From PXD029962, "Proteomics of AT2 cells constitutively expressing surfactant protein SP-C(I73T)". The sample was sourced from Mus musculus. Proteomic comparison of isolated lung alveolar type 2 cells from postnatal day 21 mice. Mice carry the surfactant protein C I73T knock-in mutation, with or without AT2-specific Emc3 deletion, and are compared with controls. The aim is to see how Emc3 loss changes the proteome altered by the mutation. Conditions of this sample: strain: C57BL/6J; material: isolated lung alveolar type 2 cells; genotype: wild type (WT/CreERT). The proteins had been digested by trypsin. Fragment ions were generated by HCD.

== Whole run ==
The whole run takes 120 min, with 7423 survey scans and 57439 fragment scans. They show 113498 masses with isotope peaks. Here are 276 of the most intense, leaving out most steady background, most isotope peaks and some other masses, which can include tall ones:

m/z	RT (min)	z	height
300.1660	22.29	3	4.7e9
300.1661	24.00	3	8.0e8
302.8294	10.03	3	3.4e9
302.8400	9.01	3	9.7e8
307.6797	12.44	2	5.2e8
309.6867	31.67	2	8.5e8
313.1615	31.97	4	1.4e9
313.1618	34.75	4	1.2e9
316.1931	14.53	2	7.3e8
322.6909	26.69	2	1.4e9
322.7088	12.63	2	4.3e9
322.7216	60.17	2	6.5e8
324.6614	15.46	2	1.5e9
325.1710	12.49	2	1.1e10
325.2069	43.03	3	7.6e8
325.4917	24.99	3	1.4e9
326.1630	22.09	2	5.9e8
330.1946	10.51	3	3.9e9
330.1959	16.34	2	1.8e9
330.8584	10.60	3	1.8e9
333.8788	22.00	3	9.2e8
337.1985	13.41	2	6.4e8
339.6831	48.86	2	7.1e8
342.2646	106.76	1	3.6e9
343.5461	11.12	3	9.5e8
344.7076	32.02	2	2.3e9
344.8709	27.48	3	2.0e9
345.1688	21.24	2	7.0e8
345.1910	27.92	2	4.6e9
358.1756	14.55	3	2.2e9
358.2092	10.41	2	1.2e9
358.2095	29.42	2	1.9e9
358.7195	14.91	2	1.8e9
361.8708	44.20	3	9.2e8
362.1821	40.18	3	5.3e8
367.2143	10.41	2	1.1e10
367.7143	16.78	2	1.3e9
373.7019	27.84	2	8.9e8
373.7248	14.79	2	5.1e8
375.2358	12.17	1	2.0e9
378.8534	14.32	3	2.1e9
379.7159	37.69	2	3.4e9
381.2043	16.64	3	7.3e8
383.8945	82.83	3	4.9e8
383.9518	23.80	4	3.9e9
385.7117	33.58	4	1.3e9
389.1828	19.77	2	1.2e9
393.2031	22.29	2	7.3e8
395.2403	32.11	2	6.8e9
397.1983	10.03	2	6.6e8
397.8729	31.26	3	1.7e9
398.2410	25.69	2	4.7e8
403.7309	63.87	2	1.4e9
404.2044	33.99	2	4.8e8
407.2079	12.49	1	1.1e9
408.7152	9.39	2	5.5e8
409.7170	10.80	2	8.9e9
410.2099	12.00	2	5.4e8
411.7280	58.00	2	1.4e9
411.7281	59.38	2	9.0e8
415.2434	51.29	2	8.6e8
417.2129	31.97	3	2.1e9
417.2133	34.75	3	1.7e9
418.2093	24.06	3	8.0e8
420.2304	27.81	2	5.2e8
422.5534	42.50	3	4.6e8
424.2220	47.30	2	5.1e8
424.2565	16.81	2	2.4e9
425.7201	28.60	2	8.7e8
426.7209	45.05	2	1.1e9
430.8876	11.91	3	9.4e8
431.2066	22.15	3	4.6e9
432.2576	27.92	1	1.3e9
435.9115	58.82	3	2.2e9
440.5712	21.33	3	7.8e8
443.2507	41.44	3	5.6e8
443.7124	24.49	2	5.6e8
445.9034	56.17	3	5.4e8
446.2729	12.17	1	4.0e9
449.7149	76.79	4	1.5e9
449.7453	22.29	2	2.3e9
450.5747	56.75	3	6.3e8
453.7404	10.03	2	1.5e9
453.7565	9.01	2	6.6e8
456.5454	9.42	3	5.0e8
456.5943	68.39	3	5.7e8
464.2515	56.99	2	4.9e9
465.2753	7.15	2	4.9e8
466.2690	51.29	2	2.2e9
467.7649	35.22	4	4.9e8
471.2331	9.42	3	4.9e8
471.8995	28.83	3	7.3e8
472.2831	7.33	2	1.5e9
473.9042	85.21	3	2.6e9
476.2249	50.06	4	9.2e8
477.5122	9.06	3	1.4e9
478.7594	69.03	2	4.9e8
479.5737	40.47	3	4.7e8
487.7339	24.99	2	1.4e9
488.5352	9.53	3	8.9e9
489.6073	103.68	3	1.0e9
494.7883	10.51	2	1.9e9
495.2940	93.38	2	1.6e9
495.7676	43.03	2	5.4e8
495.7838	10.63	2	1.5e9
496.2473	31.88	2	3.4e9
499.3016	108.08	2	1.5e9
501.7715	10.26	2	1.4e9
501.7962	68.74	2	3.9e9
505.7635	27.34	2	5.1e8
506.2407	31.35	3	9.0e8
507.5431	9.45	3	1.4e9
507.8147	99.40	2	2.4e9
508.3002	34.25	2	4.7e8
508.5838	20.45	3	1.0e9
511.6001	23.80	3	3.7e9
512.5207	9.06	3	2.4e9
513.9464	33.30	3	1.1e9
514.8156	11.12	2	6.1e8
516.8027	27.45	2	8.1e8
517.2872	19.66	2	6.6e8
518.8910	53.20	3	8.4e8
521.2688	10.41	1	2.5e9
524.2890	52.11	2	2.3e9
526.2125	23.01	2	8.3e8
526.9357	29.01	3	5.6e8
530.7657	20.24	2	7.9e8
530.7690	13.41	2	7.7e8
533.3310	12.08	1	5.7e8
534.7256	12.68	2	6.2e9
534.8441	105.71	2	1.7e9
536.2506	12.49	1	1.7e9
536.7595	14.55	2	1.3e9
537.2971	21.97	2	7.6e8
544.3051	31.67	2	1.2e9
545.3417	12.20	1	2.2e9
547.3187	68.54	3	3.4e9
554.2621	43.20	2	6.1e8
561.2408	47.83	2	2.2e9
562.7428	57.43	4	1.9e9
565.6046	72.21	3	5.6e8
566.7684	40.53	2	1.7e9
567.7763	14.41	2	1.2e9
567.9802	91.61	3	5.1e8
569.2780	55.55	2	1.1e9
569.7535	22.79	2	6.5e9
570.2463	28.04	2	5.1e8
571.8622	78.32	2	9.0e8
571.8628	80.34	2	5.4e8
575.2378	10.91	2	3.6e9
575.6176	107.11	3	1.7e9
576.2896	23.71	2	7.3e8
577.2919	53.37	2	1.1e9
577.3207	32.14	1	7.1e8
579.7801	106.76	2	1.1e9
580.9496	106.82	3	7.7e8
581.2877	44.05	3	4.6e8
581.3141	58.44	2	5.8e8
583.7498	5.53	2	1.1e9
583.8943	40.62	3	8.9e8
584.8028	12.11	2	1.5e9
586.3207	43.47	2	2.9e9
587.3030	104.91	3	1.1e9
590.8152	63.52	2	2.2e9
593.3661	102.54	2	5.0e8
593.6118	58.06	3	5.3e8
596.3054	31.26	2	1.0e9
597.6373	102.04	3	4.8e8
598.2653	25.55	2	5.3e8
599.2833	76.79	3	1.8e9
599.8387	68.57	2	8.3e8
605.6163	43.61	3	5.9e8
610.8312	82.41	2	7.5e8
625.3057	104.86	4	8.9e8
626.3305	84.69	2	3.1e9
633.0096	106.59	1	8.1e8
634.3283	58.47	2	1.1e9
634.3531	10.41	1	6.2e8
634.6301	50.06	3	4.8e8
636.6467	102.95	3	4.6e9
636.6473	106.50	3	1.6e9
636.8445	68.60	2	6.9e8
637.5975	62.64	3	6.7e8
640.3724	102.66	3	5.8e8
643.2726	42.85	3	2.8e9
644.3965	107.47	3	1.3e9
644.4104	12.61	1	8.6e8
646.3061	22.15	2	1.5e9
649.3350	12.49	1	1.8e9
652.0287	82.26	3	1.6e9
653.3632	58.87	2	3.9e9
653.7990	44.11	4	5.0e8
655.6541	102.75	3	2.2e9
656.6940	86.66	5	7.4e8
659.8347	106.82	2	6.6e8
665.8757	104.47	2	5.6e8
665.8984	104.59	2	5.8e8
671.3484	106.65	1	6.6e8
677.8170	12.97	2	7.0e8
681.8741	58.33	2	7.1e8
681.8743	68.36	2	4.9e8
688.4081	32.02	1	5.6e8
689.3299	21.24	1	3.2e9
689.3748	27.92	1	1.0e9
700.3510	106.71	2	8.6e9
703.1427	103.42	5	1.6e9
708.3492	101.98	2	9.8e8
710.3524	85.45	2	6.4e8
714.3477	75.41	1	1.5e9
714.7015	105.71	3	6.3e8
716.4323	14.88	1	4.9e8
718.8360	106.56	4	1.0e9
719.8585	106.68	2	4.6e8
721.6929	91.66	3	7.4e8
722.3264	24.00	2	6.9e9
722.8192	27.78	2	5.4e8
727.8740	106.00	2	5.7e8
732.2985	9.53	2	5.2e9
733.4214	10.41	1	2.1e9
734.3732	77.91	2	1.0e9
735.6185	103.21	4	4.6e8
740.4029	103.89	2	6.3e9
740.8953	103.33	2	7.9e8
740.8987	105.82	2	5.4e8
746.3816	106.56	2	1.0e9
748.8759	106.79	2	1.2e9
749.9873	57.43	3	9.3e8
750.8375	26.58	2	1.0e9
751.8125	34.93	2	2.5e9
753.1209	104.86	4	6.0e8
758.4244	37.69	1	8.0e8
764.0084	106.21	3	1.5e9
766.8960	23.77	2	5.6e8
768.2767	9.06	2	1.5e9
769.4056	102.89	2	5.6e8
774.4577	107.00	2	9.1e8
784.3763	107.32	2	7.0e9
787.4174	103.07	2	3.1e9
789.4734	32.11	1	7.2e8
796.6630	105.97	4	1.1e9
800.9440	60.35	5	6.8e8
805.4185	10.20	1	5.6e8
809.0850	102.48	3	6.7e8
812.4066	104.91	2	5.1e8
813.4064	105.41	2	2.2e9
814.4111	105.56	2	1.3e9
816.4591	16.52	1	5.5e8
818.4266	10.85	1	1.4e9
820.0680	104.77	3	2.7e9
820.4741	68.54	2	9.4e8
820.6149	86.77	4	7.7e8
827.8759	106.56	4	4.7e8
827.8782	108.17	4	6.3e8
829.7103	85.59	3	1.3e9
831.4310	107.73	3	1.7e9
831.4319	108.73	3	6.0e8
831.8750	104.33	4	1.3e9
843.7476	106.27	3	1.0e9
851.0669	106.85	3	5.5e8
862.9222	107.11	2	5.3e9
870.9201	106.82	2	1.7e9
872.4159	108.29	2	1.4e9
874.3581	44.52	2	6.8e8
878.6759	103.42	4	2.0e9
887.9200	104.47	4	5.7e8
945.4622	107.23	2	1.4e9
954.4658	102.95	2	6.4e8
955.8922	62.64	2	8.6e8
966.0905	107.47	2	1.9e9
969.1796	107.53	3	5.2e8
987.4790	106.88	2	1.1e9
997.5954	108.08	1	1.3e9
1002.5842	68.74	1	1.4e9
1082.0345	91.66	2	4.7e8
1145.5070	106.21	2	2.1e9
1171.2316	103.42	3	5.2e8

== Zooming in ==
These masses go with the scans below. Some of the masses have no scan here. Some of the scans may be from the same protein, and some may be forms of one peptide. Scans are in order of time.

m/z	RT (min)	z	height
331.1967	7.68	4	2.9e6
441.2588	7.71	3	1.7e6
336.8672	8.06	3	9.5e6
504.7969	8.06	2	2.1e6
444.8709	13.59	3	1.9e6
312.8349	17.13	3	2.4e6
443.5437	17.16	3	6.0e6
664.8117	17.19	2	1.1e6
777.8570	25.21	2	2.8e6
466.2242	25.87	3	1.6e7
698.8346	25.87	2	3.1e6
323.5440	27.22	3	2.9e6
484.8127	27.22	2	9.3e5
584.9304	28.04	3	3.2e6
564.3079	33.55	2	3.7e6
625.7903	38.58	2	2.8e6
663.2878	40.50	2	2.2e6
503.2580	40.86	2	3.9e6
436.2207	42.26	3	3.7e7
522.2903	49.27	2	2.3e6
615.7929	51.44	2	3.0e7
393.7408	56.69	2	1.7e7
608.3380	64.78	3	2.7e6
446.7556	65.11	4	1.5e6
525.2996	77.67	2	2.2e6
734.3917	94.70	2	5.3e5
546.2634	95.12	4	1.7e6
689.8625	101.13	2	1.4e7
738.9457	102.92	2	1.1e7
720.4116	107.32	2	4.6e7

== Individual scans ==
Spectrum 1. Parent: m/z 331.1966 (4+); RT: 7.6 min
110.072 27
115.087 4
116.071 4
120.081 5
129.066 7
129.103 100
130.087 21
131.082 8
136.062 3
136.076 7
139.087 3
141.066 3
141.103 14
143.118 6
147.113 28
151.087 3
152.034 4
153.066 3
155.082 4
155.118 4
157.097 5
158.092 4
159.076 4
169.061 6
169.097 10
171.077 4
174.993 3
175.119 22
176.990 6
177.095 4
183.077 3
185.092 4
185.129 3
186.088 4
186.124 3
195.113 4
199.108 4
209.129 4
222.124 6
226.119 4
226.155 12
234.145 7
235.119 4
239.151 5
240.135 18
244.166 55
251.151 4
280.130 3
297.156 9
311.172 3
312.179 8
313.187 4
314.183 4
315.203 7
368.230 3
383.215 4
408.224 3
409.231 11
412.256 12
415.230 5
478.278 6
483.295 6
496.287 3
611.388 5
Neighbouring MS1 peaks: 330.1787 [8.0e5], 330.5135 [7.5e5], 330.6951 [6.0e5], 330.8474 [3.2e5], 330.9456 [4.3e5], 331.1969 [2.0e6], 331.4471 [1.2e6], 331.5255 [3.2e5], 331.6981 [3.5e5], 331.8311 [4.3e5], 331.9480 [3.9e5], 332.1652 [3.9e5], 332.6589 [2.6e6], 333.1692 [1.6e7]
Peak assignments:
ion	m/z
y1 +K	147.113
y2 +P	244.166
y3 +A	315.203
y4 +P	412.256
y5 +A	483.295
y6 +K	611.388
b2 +GQ	186.088
b3 +K	314.183
b4 +T	415.230
y1-18	129.103
y1-17	130.087
y2-18	226.155
y10-17^2	496.287
b2-17	169.061
b3-17	297.156
a2	158.092
internal APA	240.135
internal KAPA	368.230
Candidate: GQKTPAQKAPAPK (confident, 99%)

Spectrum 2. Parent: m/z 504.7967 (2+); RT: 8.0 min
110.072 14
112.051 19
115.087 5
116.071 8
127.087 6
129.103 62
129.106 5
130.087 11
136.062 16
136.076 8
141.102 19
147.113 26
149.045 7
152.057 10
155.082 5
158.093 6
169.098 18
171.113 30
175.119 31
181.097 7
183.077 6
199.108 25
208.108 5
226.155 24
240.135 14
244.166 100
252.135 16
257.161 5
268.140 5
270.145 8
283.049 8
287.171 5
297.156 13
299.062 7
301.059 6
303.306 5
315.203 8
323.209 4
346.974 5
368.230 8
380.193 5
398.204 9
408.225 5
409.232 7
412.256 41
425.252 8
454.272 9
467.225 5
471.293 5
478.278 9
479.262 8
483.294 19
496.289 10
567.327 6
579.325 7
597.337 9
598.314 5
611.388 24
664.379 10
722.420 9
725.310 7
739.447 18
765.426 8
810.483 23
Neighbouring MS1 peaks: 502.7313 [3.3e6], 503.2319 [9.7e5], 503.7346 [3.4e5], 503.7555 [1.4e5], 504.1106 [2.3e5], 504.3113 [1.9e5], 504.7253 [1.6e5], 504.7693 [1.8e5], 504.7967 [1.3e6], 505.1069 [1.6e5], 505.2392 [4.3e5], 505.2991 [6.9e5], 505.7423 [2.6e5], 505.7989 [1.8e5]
Compared with scan 1, the neutral mass is about 313.18 Da lighter. Recurring here: that scan's y1, y2, y3, y4, y5 and y6.
Peak assignments:
ion	m/z
y1 +K	147.113
y2 +P	244.166
y3 +A	315.203
y4 +P	412.256
y5 +A	483.294
y6 +K	611.388
y7 +Q	739.447
y8 +A	810.483
y9^2 +P	454.272
b2 +TP	199.108
b3 +A	270.145
b4 +Q	398.204
b6 +KA	597.337
b8 +PA	765.426
y1-18	129.103
y1-17	130.087
y2-18	226.155
y7-17	722.420
b2-18	181.097
b3-18	252.135
b4-18	380.193
b6-18	579.325
a2	171.113
internal PA-28	141.102
internal PA	169.098
internal APA	240.135
internal QK	257.161
internal PAQ	297.156
internal KAPA	368.230
internal PAQK	425.252
internal PAQKA	496.289
Candidate: TPAQKAPAPK (confident, 99%)

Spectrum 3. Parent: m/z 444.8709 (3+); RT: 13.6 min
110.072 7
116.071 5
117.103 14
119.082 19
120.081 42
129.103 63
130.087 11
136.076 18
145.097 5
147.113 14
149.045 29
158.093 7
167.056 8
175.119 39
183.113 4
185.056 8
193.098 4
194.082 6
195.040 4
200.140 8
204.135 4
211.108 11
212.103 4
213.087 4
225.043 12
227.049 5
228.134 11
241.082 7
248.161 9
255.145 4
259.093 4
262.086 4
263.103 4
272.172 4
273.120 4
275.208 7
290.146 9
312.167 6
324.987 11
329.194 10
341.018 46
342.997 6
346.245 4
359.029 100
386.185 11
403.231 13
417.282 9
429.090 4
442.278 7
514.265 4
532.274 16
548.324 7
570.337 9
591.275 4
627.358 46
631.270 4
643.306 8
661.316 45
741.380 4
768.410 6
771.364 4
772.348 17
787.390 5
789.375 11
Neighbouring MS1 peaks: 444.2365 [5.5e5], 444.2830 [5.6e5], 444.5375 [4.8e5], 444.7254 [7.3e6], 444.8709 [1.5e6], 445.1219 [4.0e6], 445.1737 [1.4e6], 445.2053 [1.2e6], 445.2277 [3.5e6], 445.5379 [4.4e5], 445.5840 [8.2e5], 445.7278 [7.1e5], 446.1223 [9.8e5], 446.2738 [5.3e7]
Peak assignments:
ion	m/z
y1 +K	147.113
y2 +K	275.208
y3 +A	346.245
y4 +A	417.282
y5 +M	548.324
y7 +GY	768.410
y1-18	129.103
y1-17	130.087
immonium Y	136.076
Candidate: DNSTM(ox)GYMAAKK (probable, 90%)

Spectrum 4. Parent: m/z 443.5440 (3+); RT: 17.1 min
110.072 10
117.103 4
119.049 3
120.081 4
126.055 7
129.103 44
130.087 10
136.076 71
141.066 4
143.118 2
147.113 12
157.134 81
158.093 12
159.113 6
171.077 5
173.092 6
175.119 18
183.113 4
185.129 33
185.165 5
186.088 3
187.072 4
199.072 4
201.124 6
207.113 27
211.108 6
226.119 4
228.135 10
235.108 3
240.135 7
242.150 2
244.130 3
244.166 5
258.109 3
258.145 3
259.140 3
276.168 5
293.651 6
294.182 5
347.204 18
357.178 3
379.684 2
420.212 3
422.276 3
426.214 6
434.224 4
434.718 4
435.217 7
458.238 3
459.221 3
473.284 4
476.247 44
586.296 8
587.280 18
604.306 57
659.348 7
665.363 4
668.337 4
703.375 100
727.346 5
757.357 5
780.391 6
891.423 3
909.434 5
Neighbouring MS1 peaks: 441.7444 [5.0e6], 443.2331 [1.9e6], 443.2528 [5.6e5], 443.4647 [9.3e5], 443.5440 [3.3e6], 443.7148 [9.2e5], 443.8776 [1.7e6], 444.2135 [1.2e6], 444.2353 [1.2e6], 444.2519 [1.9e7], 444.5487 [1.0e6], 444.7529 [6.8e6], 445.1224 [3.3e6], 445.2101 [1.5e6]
Peak assignments:
ion	m/z
y1 +K	147.113
y2 +F	294.182
y3 +K	422.276
y5 +NE	665.363
y6 +D	780.391
y7 +E	909.434
b2 +AY	235.108
y1-18	129.103
y1-17	130.087
y7-18	891.423
a2	207.113
immonium F	120.081
immonium Y	136.076
Candidate: AYNAEDNEKFK (confident, 99%)

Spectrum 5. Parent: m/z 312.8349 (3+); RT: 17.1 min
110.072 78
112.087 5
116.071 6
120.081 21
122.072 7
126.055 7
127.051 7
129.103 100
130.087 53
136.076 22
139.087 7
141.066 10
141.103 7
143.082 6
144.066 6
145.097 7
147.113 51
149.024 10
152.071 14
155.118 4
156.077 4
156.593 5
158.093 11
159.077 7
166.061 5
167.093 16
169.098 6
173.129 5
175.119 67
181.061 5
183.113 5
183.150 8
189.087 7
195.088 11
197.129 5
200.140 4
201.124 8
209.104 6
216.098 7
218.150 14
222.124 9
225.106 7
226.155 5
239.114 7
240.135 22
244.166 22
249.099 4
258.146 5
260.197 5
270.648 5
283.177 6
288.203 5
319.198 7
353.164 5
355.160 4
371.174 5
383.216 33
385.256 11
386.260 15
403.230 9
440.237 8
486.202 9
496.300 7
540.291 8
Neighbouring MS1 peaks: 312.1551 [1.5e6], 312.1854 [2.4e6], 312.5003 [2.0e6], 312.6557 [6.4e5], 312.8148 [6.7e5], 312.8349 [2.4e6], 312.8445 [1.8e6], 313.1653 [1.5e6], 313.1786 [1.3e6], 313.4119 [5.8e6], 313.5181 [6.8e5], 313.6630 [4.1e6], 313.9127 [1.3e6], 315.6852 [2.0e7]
Peak assignments:
ion	m/z
y1 +R	175.119
y3 +VE	403.230
y4 +H	540.291
y4^2	270.648
y7^2 +EPL	440.237
y1-17	158.093
a2	159.077
immonium H	110.072
immonium R-17	112.087
Candidate: GEPLHVER (likely, 65%); alternatively EKMDLTAK picked at isotope +1 (unlikely, 15%); alternatively something unlisted (unlikely, 20%)
The evidence is split between these peptides.

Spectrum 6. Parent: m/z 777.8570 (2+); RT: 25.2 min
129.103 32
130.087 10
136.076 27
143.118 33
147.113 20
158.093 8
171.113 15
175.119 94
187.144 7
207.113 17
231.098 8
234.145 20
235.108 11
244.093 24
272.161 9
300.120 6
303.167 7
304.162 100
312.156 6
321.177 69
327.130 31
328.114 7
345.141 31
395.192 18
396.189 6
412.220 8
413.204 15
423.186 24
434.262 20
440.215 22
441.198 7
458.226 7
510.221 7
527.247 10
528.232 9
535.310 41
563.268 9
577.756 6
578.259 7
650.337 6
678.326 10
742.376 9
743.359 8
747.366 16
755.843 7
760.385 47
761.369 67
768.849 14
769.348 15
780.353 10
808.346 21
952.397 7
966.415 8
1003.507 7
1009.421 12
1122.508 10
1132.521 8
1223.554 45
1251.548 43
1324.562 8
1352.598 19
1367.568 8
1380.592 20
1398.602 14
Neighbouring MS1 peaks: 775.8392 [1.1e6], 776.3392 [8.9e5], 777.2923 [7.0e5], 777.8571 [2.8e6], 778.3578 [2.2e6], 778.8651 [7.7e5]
Peak assignments:
ion	m/z
y1 +R	175.119
y2 +E	304.162
y6	747.366
y10	1132.521
b2 +AV	171.113
b3 +T	272.161
b4 +E(na)	423.186
b8	808.346
b11 +LSN	1122.508
b12 +E	1251.548
b13 +E	1380.592
y1-17	158.093
y12-17	1367.568
a2	143.118
a4	395.192
a8	780.353
a12	1223.554
a13	1352.598
precursor-18^2	768.849
precursor-17^2	769.348
Candidate: AVTEQGAELSNEER with a sodium ion in place of a proton (+21.982 Da); the site is not settled (probable, 90%)

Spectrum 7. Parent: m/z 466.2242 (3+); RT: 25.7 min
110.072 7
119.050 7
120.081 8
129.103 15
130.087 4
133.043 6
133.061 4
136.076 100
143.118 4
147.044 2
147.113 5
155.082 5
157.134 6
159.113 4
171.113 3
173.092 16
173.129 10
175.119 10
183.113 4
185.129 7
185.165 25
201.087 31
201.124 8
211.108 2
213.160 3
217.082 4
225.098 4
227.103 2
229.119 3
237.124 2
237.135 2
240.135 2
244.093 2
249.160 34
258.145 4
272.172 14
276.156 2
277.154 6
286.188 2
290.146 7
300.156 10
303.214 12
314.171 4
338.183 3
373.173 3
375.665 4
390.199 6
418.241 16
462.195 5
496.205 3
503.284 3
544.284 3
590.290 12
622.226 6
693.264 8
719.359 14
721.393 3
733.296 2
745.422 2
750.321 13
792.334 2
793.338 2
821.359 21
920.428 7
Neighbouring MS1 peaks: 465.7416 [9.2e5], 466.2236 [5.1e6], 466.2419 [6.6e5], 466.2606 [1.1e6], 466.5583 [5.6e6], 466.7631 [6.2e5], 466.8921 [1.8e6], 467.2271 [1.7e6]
Peak assignments:
ion	m/z
y1 +K	147.113
y2 +R	303.214
y3 +D	418.241
y5 +GD	590.290
y6 +C(cam)	750.321
y6^2	375.665
y7 +A	821.359
y8 +V	920.428
b2 +YL	277.154
y1-18	129.103
y1-17	130.087
y2-17	286.188
y6-17	733.296
a2	249.160
internal VA-28	143.118
internal LA-28	157.134
internal VA	171.113
internal AE-28	173.092
internal LA	185.129
internal AE	201.087
internal EV-28	201.124
internal EV-18	211.108
internal EV	229.119
internal AEV	300.156
internal LAE	314.171
immonium C(cam)	133.043
immonium Y	136.076
Candidate: YLAEVAC(cam)GDDRK (confident, 99%)

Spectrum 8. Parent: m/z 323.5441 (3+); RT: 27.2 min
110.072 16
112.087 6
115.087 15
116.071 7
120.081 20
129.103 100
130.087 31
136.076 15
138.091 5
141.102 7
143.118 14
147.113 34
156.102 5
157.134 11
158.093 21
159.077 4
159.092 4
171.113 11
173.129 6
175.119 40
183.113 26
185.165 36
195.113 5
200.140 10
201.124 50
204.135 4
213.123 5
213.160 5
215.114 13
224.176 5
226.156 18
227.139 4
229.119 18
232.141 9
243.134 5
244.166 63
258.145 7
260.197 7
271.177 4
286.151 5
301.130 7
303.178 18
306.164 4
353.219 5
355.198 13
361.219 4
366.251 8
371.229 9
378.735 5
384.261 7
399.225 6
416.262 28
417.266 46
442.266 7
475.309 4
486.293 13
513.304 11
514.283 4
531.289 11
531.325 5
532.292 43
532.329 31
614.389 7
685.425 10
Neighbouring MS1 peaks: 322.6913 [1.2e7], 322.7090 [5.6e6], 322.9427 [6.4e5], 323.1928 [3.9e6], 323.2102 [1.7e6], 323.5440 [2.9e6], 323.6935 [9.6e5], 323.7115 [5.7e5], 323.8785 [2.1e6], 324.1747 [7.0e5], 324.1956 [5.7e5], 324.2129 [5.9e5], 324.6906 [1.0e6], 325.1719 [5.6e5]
Peak assignments:
ion	m/z
y1 +K	147.113
y2 +P	244.166
y4 +LE	486.293
y5 +K	614.389
y6 +A	685.425
y7^2 +A	378.735
b2 +LV	213.160
y1-18	129.103
y1-17	130.087
y2-18	226.156
y2-17	227.139
y3-18	355.198
a2	185.165
internal AAK	271.177
internal KLE-18	353.219
internal KLE	371.229
internal AAKL	384.261
internal AKLE	442.266
Candidate: LVAAKLEPK (confident, 99%)

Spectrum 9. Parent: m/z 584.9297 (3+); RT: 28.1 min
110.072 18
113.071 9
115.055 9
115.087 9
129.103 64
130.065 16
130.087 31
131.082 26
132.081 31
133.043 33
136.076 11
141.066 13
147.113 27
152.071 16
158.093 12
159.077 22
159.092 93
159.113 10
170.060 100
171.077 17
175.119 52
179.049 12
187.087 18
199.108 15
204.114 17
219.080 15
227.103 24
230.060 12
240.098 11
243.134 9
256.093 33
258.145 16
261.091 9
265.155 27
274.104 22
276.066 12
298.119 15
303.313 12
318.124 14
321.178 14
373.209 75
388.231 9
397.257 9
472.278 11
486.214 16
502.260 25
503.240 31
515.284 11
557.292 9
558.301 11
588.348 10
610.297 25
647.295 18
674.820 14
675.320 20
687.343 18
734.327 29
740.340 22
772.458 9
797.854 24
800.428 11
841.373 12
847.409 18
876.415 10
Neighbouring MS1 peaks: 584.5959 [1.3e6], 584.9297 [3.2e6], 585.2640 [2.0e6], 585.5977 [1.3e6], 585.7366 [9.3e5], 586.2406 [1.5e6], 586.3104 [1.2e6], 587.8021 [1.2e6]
Peak assignments:
ion	m/z
y1 +R	175.119
y4 +PAC(cam)	503.240
y6 +GS	647.295
y7 +S	734.327
y8 +L	847.409
y9^2 +R	502.260
y11^2 +TD	610.297
y12^2 +E	674.820
y13^2 +M	740.340
y14^2 +D	797.854
y15^2 +S	841.373
b2 +AS	159.077
b3 +D	274.104
y1-17	158.093
y2-17	318.124
y4-17	486.214
b2-18	141.066
b3-18	256.093
a2	131.082
internal LSG	258.145
immonium C(cam)	133.043
y12^2 isotope	675.320
Candidate: ASDMETDRLSGSPAC(cam)R (confident, 99%)

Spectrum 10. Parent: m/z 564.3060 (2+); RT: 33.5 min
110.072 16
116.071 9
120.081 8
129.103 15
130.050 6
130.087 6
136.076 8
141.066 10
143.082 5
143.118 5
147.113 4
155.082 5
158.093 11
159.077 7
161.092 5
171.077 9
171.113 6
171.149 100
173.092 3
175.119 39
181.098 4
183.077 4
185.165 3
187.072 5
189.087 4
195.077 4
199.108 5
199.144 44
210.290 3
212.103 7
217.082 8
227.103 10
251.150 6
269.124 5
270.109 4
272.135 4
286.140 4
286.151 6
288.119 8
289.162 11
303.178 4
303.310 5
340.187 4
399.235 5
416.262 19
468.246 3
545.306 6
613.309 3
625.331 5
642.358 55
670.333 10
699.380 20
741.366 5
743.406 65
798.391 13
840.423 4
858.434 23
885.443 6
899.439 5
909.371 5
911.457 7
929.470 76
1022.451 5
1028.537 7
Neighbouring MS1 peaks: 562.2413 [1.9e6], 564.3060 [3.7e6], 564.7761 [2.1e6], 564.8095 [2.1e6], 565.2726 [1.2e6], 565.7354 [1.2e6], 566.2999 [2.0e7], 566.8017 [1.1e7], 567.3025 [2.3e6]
Peak assignments:
ion	m/z
y1 +R	175.119
y2 +Q	303.178
y3 +L	416.262
y4 +E	545.306
y5 +P	642.358
y6 +T	743.406
y7 +D	858.434
y8 +A	929.470
y9 +V	1028.537
b2 +VV	199.144
y1-17	158.093
y2-17	286.151
y3-17	399.235
y5-17	625.331
y7-18	840.423
y8-18	911.457
b5-18	468.246
a2	171.149
internal VA-28	143.118
internal AD-28	159.077
internal VA	171.113
internal TP-18	181.098
internal AD	187.072
internal DT-28	189.087
internal TP	199.108
internal DT	217.082
internal PE	227.103
internal ADT-18	270.109
internal VAD	286.140
internal ADT	288.119
internal PEL	340.187
Candidate: VVADTPELQR (confident, 99%)

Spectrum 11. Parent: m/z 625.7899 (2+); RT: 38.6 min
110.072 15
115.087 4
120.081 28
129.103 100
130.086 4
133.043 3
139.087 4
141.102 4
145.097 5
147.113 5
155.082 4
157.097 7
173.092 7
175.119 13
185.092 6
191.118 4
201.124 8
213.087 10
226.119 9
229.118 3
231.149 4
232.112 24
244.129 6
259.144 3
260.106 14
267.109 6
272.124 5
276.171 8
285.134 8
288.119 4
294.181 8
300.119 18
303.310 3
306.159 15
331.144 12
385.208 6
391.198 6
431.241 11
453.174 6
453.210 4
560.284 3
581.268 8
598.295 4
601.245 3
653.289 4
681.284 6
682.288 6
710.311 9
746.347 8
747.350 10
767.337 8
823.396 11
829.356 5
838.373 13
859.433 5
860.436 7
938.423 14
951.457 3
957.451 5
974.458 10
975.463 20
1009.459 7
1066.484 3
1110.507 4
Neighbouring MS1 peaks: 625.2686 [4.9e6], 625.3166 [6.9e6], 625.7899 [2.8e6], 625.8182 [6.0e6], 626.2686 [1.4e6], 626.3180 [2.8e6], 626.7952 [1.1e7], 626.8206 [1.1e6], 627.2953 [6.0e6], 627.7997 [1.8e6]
Peak assignments:
ion	m/z
y1 +R	175.119
y2 +M	306.159
y7	767.337
y8 +A	838.373
y9 +I	951.457
y10 +D	1066.484
b2 +SP	185.092
b3 +D	300.119
a2	157.097
a3	272.124
Candidate: SPDIASASTDMR (confident, 99%)

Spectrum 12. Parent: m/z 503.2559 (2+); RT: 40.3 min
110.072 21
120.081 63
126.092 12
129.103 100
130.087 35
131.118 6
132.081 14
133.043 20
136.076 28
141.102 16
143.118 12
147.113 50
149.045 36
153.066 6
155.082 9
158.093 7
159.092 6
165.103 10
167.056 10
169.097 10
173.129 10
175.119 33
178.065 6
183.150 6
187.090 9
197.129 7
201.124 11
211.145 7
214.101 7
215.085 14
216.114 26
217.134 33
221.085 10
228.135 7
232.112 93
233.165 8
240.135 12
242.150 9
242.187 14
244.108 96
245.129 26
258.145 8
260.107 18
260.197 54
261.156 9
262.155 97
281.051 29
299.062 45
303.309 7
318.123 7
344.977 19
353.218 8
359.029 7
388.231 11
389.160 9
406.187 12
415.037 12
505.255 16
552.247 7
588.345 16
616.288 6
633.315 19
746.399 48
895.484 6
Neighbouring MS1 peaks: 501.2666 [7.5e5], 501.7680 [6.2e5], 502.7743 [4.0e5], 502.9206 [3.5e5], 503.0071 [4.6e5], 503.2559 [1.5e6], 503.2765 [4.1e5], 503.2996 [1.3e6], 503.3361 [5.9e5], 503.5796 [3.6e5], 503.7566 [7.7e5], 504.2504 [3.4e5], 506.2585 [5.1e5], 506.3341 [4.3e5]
Peak assignments:
ion	m/z
y1 +R	175.119
y3 +AC(cam)	406.187
y4 +V	505.255
y5 +Q	633.315
y6 +L	746.399
b2 +C(cam)V	260.107
y1-17	158.093
y2-17	318.123
y3-17	389.160
y5-17	616.288
a1	133.043
a2	232.112
Candidate: C(cam)VLQVAC(cam)R (confident, 99%)

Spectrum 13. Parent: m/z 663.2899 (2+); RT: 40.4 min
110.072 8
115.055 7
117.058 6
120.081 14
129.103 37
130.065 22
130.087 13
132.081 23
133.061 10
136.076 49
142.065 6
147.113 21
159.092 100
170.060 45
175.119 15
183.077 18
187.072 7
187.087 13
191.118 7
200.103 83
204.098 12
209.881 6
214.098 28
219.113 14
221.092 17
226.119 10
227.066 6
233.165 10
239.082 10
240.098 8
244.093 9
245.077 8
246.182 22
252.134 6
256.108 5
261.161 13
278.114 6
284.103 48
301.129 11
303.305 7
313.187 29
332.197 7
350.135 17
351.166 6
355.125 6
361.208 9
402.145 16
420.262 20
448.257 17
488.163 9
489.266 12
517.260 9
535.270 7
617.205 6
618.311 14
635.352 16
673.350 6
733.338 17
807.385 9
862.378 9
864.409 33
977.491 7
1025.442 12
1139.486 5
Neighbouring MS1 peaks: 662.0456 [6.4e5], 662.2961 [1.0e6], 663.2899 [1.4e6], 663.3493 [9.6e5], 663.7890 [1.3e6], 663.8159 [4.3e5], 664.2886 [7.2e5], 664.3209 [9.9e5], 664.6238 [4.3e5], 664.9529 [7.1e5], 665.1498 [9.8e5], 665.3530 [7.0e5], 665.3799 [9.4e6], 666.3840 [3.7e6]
Peak assignments:
ion	m/z
y1 +K	147.113
y2 +V	246.182
y3 +D	361.208
y4 +Q	489.266
y5 +E	618.311
y6 +D	733.338
y7 +E	862.378
y8 +Y	1025.442
y9 +N	1139.486
b2 +WN	301.129
y1-18	129.103
y1-17	130.087
b2-17	284.103
internal DEQD	488.163
immonium Y	136.076
immonium W	159.092
Candidate: WNYEDEQDVK (confident, 99%)

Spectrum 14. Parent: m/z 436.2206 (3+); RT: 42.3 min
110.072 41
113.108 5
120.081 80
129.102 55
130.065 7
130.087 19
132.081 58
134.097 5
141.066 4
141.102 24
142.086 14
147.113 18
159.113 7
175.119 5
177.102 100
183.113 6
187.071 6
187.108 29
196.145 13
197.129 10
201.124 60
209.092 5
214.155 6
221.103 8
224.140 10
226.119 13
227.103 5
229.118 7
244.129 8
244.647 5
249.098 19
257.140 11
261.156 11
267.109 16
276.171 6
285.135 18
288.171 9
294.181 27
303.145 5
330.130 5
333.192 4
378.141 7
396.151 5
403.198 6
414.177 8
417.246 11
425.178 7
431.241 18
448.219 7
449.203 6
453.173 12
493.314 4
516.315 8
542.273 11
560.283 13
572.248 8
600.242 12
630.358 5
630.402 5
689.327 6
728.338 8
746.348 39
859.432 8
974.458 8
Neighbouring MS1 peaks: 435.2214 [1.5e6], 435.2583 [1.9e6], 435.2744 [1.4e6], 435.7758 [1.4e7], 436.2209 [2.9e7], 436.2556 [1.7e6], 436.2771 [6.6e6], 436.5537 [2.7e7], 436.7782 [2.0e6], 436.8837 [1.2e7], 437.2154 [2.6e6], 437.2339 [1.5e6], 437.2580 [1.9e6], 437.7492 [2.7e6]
Peak assignments:
ion	m/z
y1 +K	147.113
y6	689.327
y8 +AV	859.432
y9 +D	974.458
b2 +KF	276.171
b3 +G	333.192
b4 +D	448.219
y1-18	129.102
y1-17	130.087
y5-18	572.248
immonium F	120.081
Candidate: KFGDAVVQS(-h2o)DMK (unlikely, 20%); alternatively KFGDAVVQSD(-h2o)MK (unlikely, 15%); alternatively something unlisted (likely, 65%)
The fragments leave the site open.

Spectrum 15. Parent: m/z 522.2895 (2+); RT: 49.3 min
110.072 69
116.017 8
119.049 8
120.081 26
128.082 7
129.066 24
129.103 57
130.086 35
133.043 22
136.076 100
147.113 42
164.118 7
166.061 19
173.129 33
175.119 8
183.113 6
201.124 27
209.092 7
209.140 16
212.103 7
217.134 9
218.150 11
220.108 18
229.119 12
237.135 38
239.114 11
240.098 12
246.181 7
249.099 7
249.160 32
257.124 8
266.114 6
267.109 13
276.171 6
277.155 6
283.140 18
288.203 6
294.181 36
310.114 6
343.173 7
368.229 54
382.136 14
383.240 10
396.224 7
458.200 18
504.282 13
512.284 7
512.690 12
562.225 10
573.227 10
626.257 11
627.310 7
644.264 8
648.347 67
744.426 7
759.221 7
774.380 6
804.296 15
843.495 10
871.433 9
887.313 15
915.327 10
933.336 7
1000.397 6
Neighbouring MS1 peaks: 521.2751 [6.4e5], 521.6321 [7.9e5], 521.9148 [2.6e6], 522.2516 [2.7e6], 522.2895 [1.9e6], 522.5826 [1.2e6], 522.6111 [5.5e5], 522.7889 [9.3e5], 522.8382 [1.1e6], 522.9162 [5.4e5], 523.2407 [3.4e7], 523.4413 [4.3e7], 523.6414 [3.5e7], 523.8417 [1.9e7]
Peak assignments:
ion	m/z
y1 +R	175.119
y2 +T	276.171
y5 +PFQ	648.347
b3 +KN(-nh3)G	283.140
b4 +I	396.224
b2-17	209.092
b3-17	266.114
a4	368.229
immonium F	120.081
Candidate: KN(-nh3)GIPFQTR (possible, 40%); alternatively something unlisted (possible, 60%)

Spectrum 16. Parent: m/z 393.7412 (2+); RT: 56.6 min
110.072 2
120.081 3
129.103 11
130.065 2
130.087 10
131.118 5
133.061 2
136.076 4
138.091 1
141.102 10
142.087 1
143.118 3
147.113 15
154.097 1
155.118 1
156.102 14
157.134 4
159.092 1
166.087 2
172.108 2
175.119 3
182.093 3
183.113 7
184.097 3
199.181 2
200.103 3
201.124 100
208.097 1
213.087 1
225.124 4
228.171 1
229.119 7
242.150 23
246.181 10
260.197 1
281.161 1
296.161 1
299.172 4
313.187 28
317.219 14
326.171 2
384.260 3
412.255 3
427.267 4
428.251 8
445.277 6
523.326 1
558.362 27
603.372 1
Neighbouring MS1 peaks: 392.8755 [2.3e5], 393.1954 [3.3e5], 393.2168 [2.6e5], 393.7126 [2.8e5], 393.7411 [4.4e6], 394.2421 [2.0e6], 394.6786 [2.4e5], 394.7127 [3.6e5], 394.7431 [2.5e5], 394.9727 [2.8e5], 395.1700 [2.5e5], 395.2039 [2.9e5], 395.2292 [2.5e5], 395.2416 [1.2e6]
Peak assignments:
ion	m/z
y1 +K	147.113
y2 +V	246.181
y3 +A	317.219
y4 +Q	445.277
y5 +L	558.362
b2 +DI	229.119
y1-18	129.103
y1-17	130.087
y2-18	228.171
y4-18	427.267
y4-17	428.251
a2	201.124
internal QA-28	172.108
internal QA	200.103
internal LQ	242.150
internal QAV	299.172
internal LQA	313.187
internal LQAV	412.255
Candidate: DILQAVK (probable, 85%); alternatively something unlisted (unlikely, 15%)

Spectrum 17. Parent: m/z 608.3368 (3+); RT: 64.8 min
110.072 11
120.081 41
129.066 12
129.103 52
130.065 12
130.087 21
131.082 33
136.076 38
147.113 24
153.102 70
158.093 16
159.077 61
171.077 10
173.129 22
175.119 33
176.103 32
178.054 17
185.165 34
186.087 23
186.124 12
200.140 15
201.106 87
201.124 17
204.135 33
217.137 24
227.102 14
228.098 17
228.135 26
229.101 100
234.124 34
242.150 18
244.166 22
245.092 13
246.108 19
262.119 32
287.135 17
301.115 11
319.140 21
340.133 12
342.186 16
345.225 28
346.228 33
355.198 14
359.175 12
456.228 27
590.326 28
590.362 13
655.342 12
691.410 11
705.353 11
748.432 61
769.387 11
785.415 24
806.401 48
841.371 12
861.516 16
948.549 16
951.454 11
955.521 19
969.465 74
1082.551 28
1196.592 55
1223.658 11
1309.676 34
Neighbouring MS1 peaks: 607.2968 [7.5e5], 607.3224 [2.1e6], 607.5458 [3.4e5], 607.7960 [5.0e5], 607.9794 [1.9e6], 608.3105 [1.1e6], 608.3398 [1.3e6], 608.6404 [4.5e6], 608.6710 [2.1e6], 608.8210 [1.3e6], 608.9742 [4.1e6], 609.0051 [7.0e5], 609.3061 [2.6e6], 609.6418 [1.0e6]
Peak assignments:
ion	m/z
y1 +R	175.119
y5	590.362
y6 +T	691.410
y7 +G	748.432
y8 +I	861.516
y9 +S	948.549
y12 +SST	1223.658
b2 +TG	159.077
b3 +S	246.108
y1-17	158.093
y3-17^2	200.140
b3-18	228.098
a2	131.082
Candidate: TGSLQLSSTSIGTSSLKR (confident, 99%)
Probably mixed in: TGQPMINLYTDRETGK, charge 3, m/z 608.64; its peaks: y1 147.113, y2 204.135, b3 287.135, y5 590.326, y6 705.353, y7 806.401, y8 969.465, y9 1082.551, y10 1196.592, y11 1309.676

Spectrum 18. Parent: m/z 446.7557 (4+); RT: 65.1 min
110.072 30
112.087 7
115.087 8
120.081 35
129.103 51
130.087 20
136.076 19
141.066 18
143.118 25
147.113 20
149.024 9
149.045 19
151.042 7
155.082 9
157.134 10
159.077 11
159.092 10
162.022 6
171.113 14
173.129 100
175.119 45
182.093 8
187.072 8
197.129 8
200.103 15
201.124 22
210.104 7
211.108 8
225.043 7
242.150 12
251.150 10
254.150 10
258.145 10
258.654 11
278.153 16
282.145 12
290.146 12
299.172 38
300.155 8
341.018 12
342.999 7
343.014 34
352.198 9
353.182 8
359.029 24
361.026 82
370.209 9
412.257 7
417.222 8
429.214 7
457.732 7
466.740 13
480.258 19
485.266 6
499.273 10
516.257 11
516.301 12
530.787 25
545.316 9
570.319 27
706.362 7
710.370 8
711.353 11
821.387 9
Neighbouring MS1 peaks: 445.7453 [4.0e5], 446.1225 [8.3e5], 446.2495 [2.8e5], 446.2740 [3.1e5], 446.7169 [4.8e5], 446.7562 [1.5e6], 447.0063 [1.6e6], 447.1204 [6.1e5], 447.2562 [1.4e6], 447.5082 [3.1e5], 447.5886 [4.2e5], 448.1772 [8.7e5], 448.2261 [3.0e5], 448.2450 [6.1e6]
Peak assignments:
ion	m/z
y1 +K	147.113
y4 +QNR	545.316
y8^2	530.787
b2 +QA	200.103
b3 +V	299.172
b4 +A	370.209
y1-18	129.103
y1-17	130.087
b2-18	182.093
b3-17	282.145
b4-18	352.198
b4-17	353.182
b5-18	480.258
internal AVA	242.150
internal VAQI	412.257
internal PFRD	516.257
immonium R-17	112.087
immonium F	120.081
Candidate: QAVAQILPFRDQNRK (probable, 90%)

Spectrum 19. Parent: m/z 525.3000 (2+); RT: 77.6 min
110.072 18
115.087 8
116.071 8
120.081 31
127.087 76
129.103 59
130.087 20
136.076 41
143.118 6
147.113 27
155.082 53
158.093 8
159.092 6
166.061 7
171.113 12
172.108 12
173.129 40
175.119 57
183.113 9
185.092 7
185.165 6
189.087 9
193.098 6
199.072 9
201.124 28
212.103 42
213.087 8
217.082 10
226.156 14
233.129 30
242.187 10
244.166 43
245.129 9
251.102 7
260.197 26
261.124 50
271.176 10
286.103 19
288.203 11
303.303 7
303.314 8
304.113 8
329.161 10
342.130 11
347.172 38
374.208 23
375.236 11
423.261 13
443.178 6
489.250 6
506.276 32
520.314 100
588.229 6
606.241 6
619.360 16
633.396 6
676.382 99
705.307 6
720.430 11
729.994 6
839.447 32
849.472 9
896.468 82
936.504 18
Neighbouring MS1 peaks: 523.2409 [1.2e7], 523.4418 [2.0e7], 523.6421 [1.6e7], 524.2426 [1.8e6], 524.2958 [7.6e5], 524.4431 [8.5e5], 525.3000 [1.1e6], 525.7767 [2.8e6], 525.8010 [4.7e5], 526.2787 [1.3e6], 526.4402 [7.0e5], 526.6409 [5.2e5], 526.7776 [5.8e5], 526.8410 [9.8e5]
Peak assignments:
ion	m/z
y1 +K	147.113
y2 +L	260.197
y3 +Y	423.261
y4 +P	520.314
y5 +I	633.396
y6 +S	720.430
y7 +E	849.472
y8 +S	936.504
b2 +IS	201.124
y1-18	129.103
y1-17	130.087
y2-18	242.187
b2-18	183.113
a2	173.129
internal SES-18	286.103
internal SES	304.113
internal IPY	374.208
immonium Y	136.076
Candidate: ISESIPYLK (confident, 99%)
Probably mixed in: GPGYGIMSIR, charge 2, m/z 525.78; its peaks: b2 155.082, y1 175.119, b3 212.103, y2 288.203, y3 375.236, y4 506.276, y5 619.360, y6 676.382, y7 839.447, y8 896.468

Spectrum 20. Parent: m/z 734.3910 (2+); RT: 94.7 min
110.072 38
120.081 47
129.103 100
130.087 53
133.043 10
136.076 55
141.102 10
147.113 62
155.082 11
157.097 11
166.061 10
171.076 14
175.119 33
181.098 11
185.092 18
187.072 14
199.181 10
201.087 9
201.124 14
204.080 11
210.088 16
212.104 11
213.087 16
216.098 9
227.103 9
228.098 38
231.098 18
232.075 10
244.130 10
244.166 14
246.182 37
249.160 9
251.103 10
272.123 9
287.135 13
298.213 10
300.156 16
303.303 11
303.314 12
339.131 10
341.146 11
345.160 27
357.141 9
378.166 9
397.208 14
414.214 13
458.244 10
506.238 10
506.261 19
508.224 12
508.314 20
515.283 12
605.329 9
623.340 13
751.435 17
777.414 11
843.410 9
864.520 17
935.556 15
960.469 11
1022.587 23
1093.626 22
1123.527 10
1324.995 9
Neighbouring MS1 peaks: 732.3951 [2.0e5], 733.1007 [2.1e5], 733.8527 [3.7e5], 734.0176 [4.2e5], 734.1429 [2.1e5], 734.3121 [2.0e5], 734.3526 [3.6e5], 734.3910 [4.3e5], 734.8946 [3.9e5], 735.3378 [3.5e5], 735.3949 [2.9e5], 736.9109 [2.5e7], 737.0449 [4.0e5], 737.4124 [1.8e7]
Peak assignments:
ion	m/z
y1 +K	147.113
y2 +V	246.182
y4 +YV	508.314
y5 +D	623.340
y6 +K	751.435
y7 +I	864.520
y8 +A	935.556
y9 +S	1022.587
y10 +A	1093.626
b10	960.469
b11 +Y	1123.527
y1-18	129.103
y1-17	130.087
y5-18	605.329
b3-18	228.098
b4-18	357.141
b9-18^2	414.214
internal DYV	378.166
internal KDYV	506.261
immonium Y	136.076
Candidate: GSTEASAIKDYVVK (confident, 99%)

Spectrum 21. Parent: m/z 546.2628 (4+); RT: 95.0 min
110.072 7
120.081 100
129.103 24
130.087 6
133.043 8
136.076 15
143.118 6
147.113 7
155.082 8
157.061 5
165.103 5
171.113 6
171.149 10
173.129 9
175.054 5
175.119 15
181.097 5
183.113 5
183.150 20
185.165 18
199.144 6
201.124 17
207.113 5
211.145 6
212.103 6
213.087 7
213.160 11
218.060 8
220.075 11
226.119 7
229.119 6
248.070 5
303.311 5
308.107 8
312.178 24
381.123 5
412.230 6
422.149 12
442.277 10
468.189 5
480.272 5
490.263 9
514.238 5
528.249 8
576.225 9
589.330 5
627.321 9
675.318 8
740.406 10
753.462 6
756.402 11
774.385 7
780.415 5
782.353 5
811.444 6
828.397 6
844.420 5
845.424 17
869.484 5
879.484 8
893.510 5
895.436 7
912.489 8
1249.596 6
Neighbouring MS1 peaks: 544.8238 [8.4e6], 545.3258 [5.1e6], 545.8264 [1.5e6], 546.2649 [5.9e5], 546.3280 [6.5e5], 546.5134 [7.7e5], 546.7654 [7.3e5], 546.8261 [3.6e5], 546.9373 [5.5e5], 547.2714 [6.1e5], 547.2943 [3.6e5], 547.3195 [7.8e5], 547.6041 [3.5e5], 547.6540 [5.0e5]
Peak assignments:
ion	m/z
y1 +K	147.113
y4 +GHA	412.230
y7 +TDK	756.402
y8 +I	869.484
y11 +GC(cam)Y	1249.596
b2 +FC(cam)	308.107
b3 +N	422.149
b5 +PG	576.225
y1-18	129.103
y1-17	130.087
y2-17	201.124
internal GC(cam)Y	381.123
immonium H	110.072
immonium F	120.081
immonium C(cam)	133.043
immonium Y	136.076
Candidate: FC(cam)NPGFPIGC(cam)YITDKGHAK (probable, 90%)

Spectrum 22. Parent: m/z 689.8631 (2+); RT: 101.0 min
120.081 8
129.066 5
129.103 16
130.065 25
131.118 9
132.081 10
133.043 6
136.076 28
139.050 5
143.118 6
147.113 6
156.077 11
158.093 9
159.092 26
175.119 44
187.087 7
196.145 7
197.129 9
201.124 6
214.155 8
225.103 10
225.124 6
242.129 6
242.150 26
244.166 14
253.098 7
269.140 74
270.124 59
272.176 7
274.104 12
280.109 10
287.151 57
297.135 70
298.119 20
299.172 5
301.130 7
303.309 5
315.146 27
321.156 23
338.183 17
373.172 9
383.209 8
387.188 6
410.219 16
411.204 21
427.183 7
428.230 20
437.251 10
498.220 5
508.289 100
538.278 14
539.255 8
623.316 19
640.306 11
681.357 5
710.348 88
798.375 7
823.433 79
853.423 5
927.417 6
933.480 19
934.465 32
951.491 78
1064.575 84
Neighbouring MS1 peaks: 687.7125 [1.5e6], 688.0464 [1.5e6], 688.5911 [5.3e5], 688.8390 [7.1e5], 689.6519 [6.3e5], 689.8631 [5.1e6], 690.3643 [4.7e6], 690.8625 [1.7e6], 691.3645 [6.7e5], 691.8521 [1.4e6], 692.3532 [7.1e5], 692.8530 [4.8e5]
Peak assignments:
ion	m/z
y1 +R	175.119
y2 +Y	338.183
y3 +V	437.251
y4 +A	508.289
y5 +D	623.316
y6 +S	710.348
y7 +I	823.433
y8 +Q	951.491
y9 +I	1064.575
b2 +QW	315.146
b3 +I	428.230
y1-17	158.093
y2-17	321.156
y8-18	933.480
y8-17	934.465
b2-18	297.135
b2-17	298.119
b3-18	410.219
b3-17	411.204
b4-18	538.278
b7-18	853.423
a2	287.151
internal IS	201.124
internal IQ-28	214.155
internal IQ	242.150
internal SDA	274.104
internal SDAV	373.172
internal ISDA	387.188
immonium Y	136.076
immonium W	159.092
Candidate: QWIQISDAVYR (confident, 99%)

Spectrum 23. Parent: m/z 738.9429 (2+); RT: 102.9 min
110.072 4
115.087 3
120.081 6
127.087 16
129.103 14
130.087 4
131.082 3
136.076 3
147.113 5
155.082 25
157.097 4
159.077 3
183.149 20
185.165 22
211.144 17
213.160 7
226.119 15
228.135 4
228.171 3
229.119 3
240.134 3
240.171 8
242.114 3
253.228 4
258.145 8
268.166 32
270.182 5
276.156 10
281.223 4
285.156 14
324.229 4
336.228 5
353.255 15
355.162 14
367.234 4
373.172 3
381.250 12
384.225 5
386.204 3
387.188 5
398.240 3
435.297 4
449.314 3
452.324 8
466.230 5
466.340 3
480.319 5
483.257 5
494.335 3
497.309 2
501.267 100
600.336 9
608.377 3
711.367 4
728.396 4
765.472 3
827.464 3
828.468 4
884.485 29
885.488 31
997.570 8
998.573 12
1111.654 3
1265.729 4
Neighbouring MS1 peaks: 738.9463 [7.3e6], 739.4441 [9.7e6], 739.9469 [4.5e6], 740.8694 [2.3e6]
Peak assignments:
ion	m/z
y1 +K	147.113
y2 +E	276.156
y4 +PQ	501.267
y5 +V	600.336
y6 +Q	728.396
y7 +V	827.464
y8 +G	884.485
y9 +I	997.570
b2 +VL	213.160
b3 +G	270.182
b4 +P	367.234
b5 +L	480.319
y1-18	129.103
y1-17	130.087
y2-18	258.145
y3-18	386.204
y3-17	387.188
y4-18	483.257
y6-17	711.367
a2	185.165
a5	452.324
internal GP-28	127.087
internal GP	155.082
internal GV	157.097
internal PL-28	183.149
internal PL	211.144
internal PQ	226.119
internal VQ	228.135
internal LGP	268.166
internal GVQ	285.156
internal PLI	324.229
internal PQE	355.162
internal LGPL	381.250
internal GVQV	384.225
internal IGVQ	398.240
internal PLIGVQ	608.377
y8 isotope	885.488
Candidate: VLGPLIGVQVPQEK (confident, 99%)

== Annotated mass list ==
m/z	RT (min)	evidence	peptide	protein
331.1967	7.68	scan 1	GQKTPAQKAPAPK	Rpl14
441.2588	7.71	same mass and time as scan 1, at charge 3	GQKTPAQKAPAPK	Rpl14
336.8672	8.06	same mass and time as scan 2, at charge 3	TPAQKAPAPK	Rpl14
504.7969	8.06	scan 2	TPAQKAPAPK	Rpl14
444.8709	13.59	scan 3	DNSTM(ox)GYMAAKK	Hsp90aa1
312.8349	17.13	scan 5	GEPLHVER (uncertain)	Tacstd2, if the peptide is right
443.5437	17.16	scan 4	AYNAEDNEKFK	Czib
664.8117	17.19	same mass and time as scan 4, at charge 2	AYNAEDNEKFK	Czib
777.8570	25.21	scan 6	AVTEQGAELSNEER plus a sodium ion in place of a proton (+21.982 Da), site not determined	Ywhaq
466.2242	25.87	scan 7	YLAEVAC(cam)GDDRK	Ywhaq
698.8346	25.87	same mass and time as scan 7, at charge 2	YLAEVAC(cam)GDDRK	Ywhaq
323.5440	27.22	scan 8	LVAAKLEPK	Tm9sf2
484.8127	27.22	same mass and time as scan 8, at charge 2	LVAAKLEPK	Tm9sf2
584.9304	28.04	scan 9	ASDMETDRLSGSPAC(cam)R	Cobll1
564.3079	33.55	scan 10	VVADTPELQR	Lasp1
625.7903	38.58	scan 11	SPDIASASTDMR	Cobll1
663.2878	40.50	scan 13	WNYEDEQDVK	Ganc
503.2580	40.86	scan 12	C(cam)VLQVAC(cam)R	Vrk3
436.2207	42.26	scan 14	KFGDAVVQS(-h2o)DMK (only a guess)	Hspa1a (or a close relative), if the peptide is right
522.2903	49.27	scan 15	KN(-nh3)GIPFQTR (only a guess)	Gstt2, if the peptide is right
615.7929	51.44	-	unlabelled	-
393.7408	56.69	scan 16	DILQAVK	Niban2
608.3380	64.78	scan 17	TGSLQLSSTSIGTSSLKR	Cobll1
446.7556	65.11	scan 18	QAVAQILPFRDQNRK	H6pd
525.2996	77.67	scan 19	ISESIPYLK	Asph
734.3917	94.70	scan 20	GSTEASAIKDYVVK	Pdia4
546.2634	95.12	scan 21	FC(cam)NPGFPIGC(cam)YITDKGHAK	Tm9sf2
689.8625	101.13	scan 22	QWIQISDAVYR	Niban2
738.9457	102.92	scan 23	VLGPLIGVQVPQEK	Gstt2
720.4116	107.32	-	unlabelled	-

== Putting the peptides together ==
- Scans 1 and 2: 2 peptides of Large ribosomal subunit protein eL14 (Rpl14, Q9CR57). These scans cover residues 199-211 of its 217 residues.
- Scans 6 and 7: 2 peptides of 14-3-3 protein theta (Ywhaq, P68254). These scans cover residues 28-41 and 128-139 of its 245 residues.
- Scans 8 and 21: 2 peptides of Transmembrane 9 superfamily member 2 (Tm9sf2, P58021). These scans cover residues 172-190 and 229-237 of its 662 residues.
- Scans 9, 11 and 17: 3 peptides of Cordon-bleu protein-like 1 (Cobll1, Q3UMF0). These scans cover residues 382-399, 521-532 and 636-651 of its 1273 residues.
- Scans 16 and 22: 2 peptides of Protein Niban 2 (Niban2, Q8R1F1). These scans cover residues 267-277 and 548-554 of its 749 residues.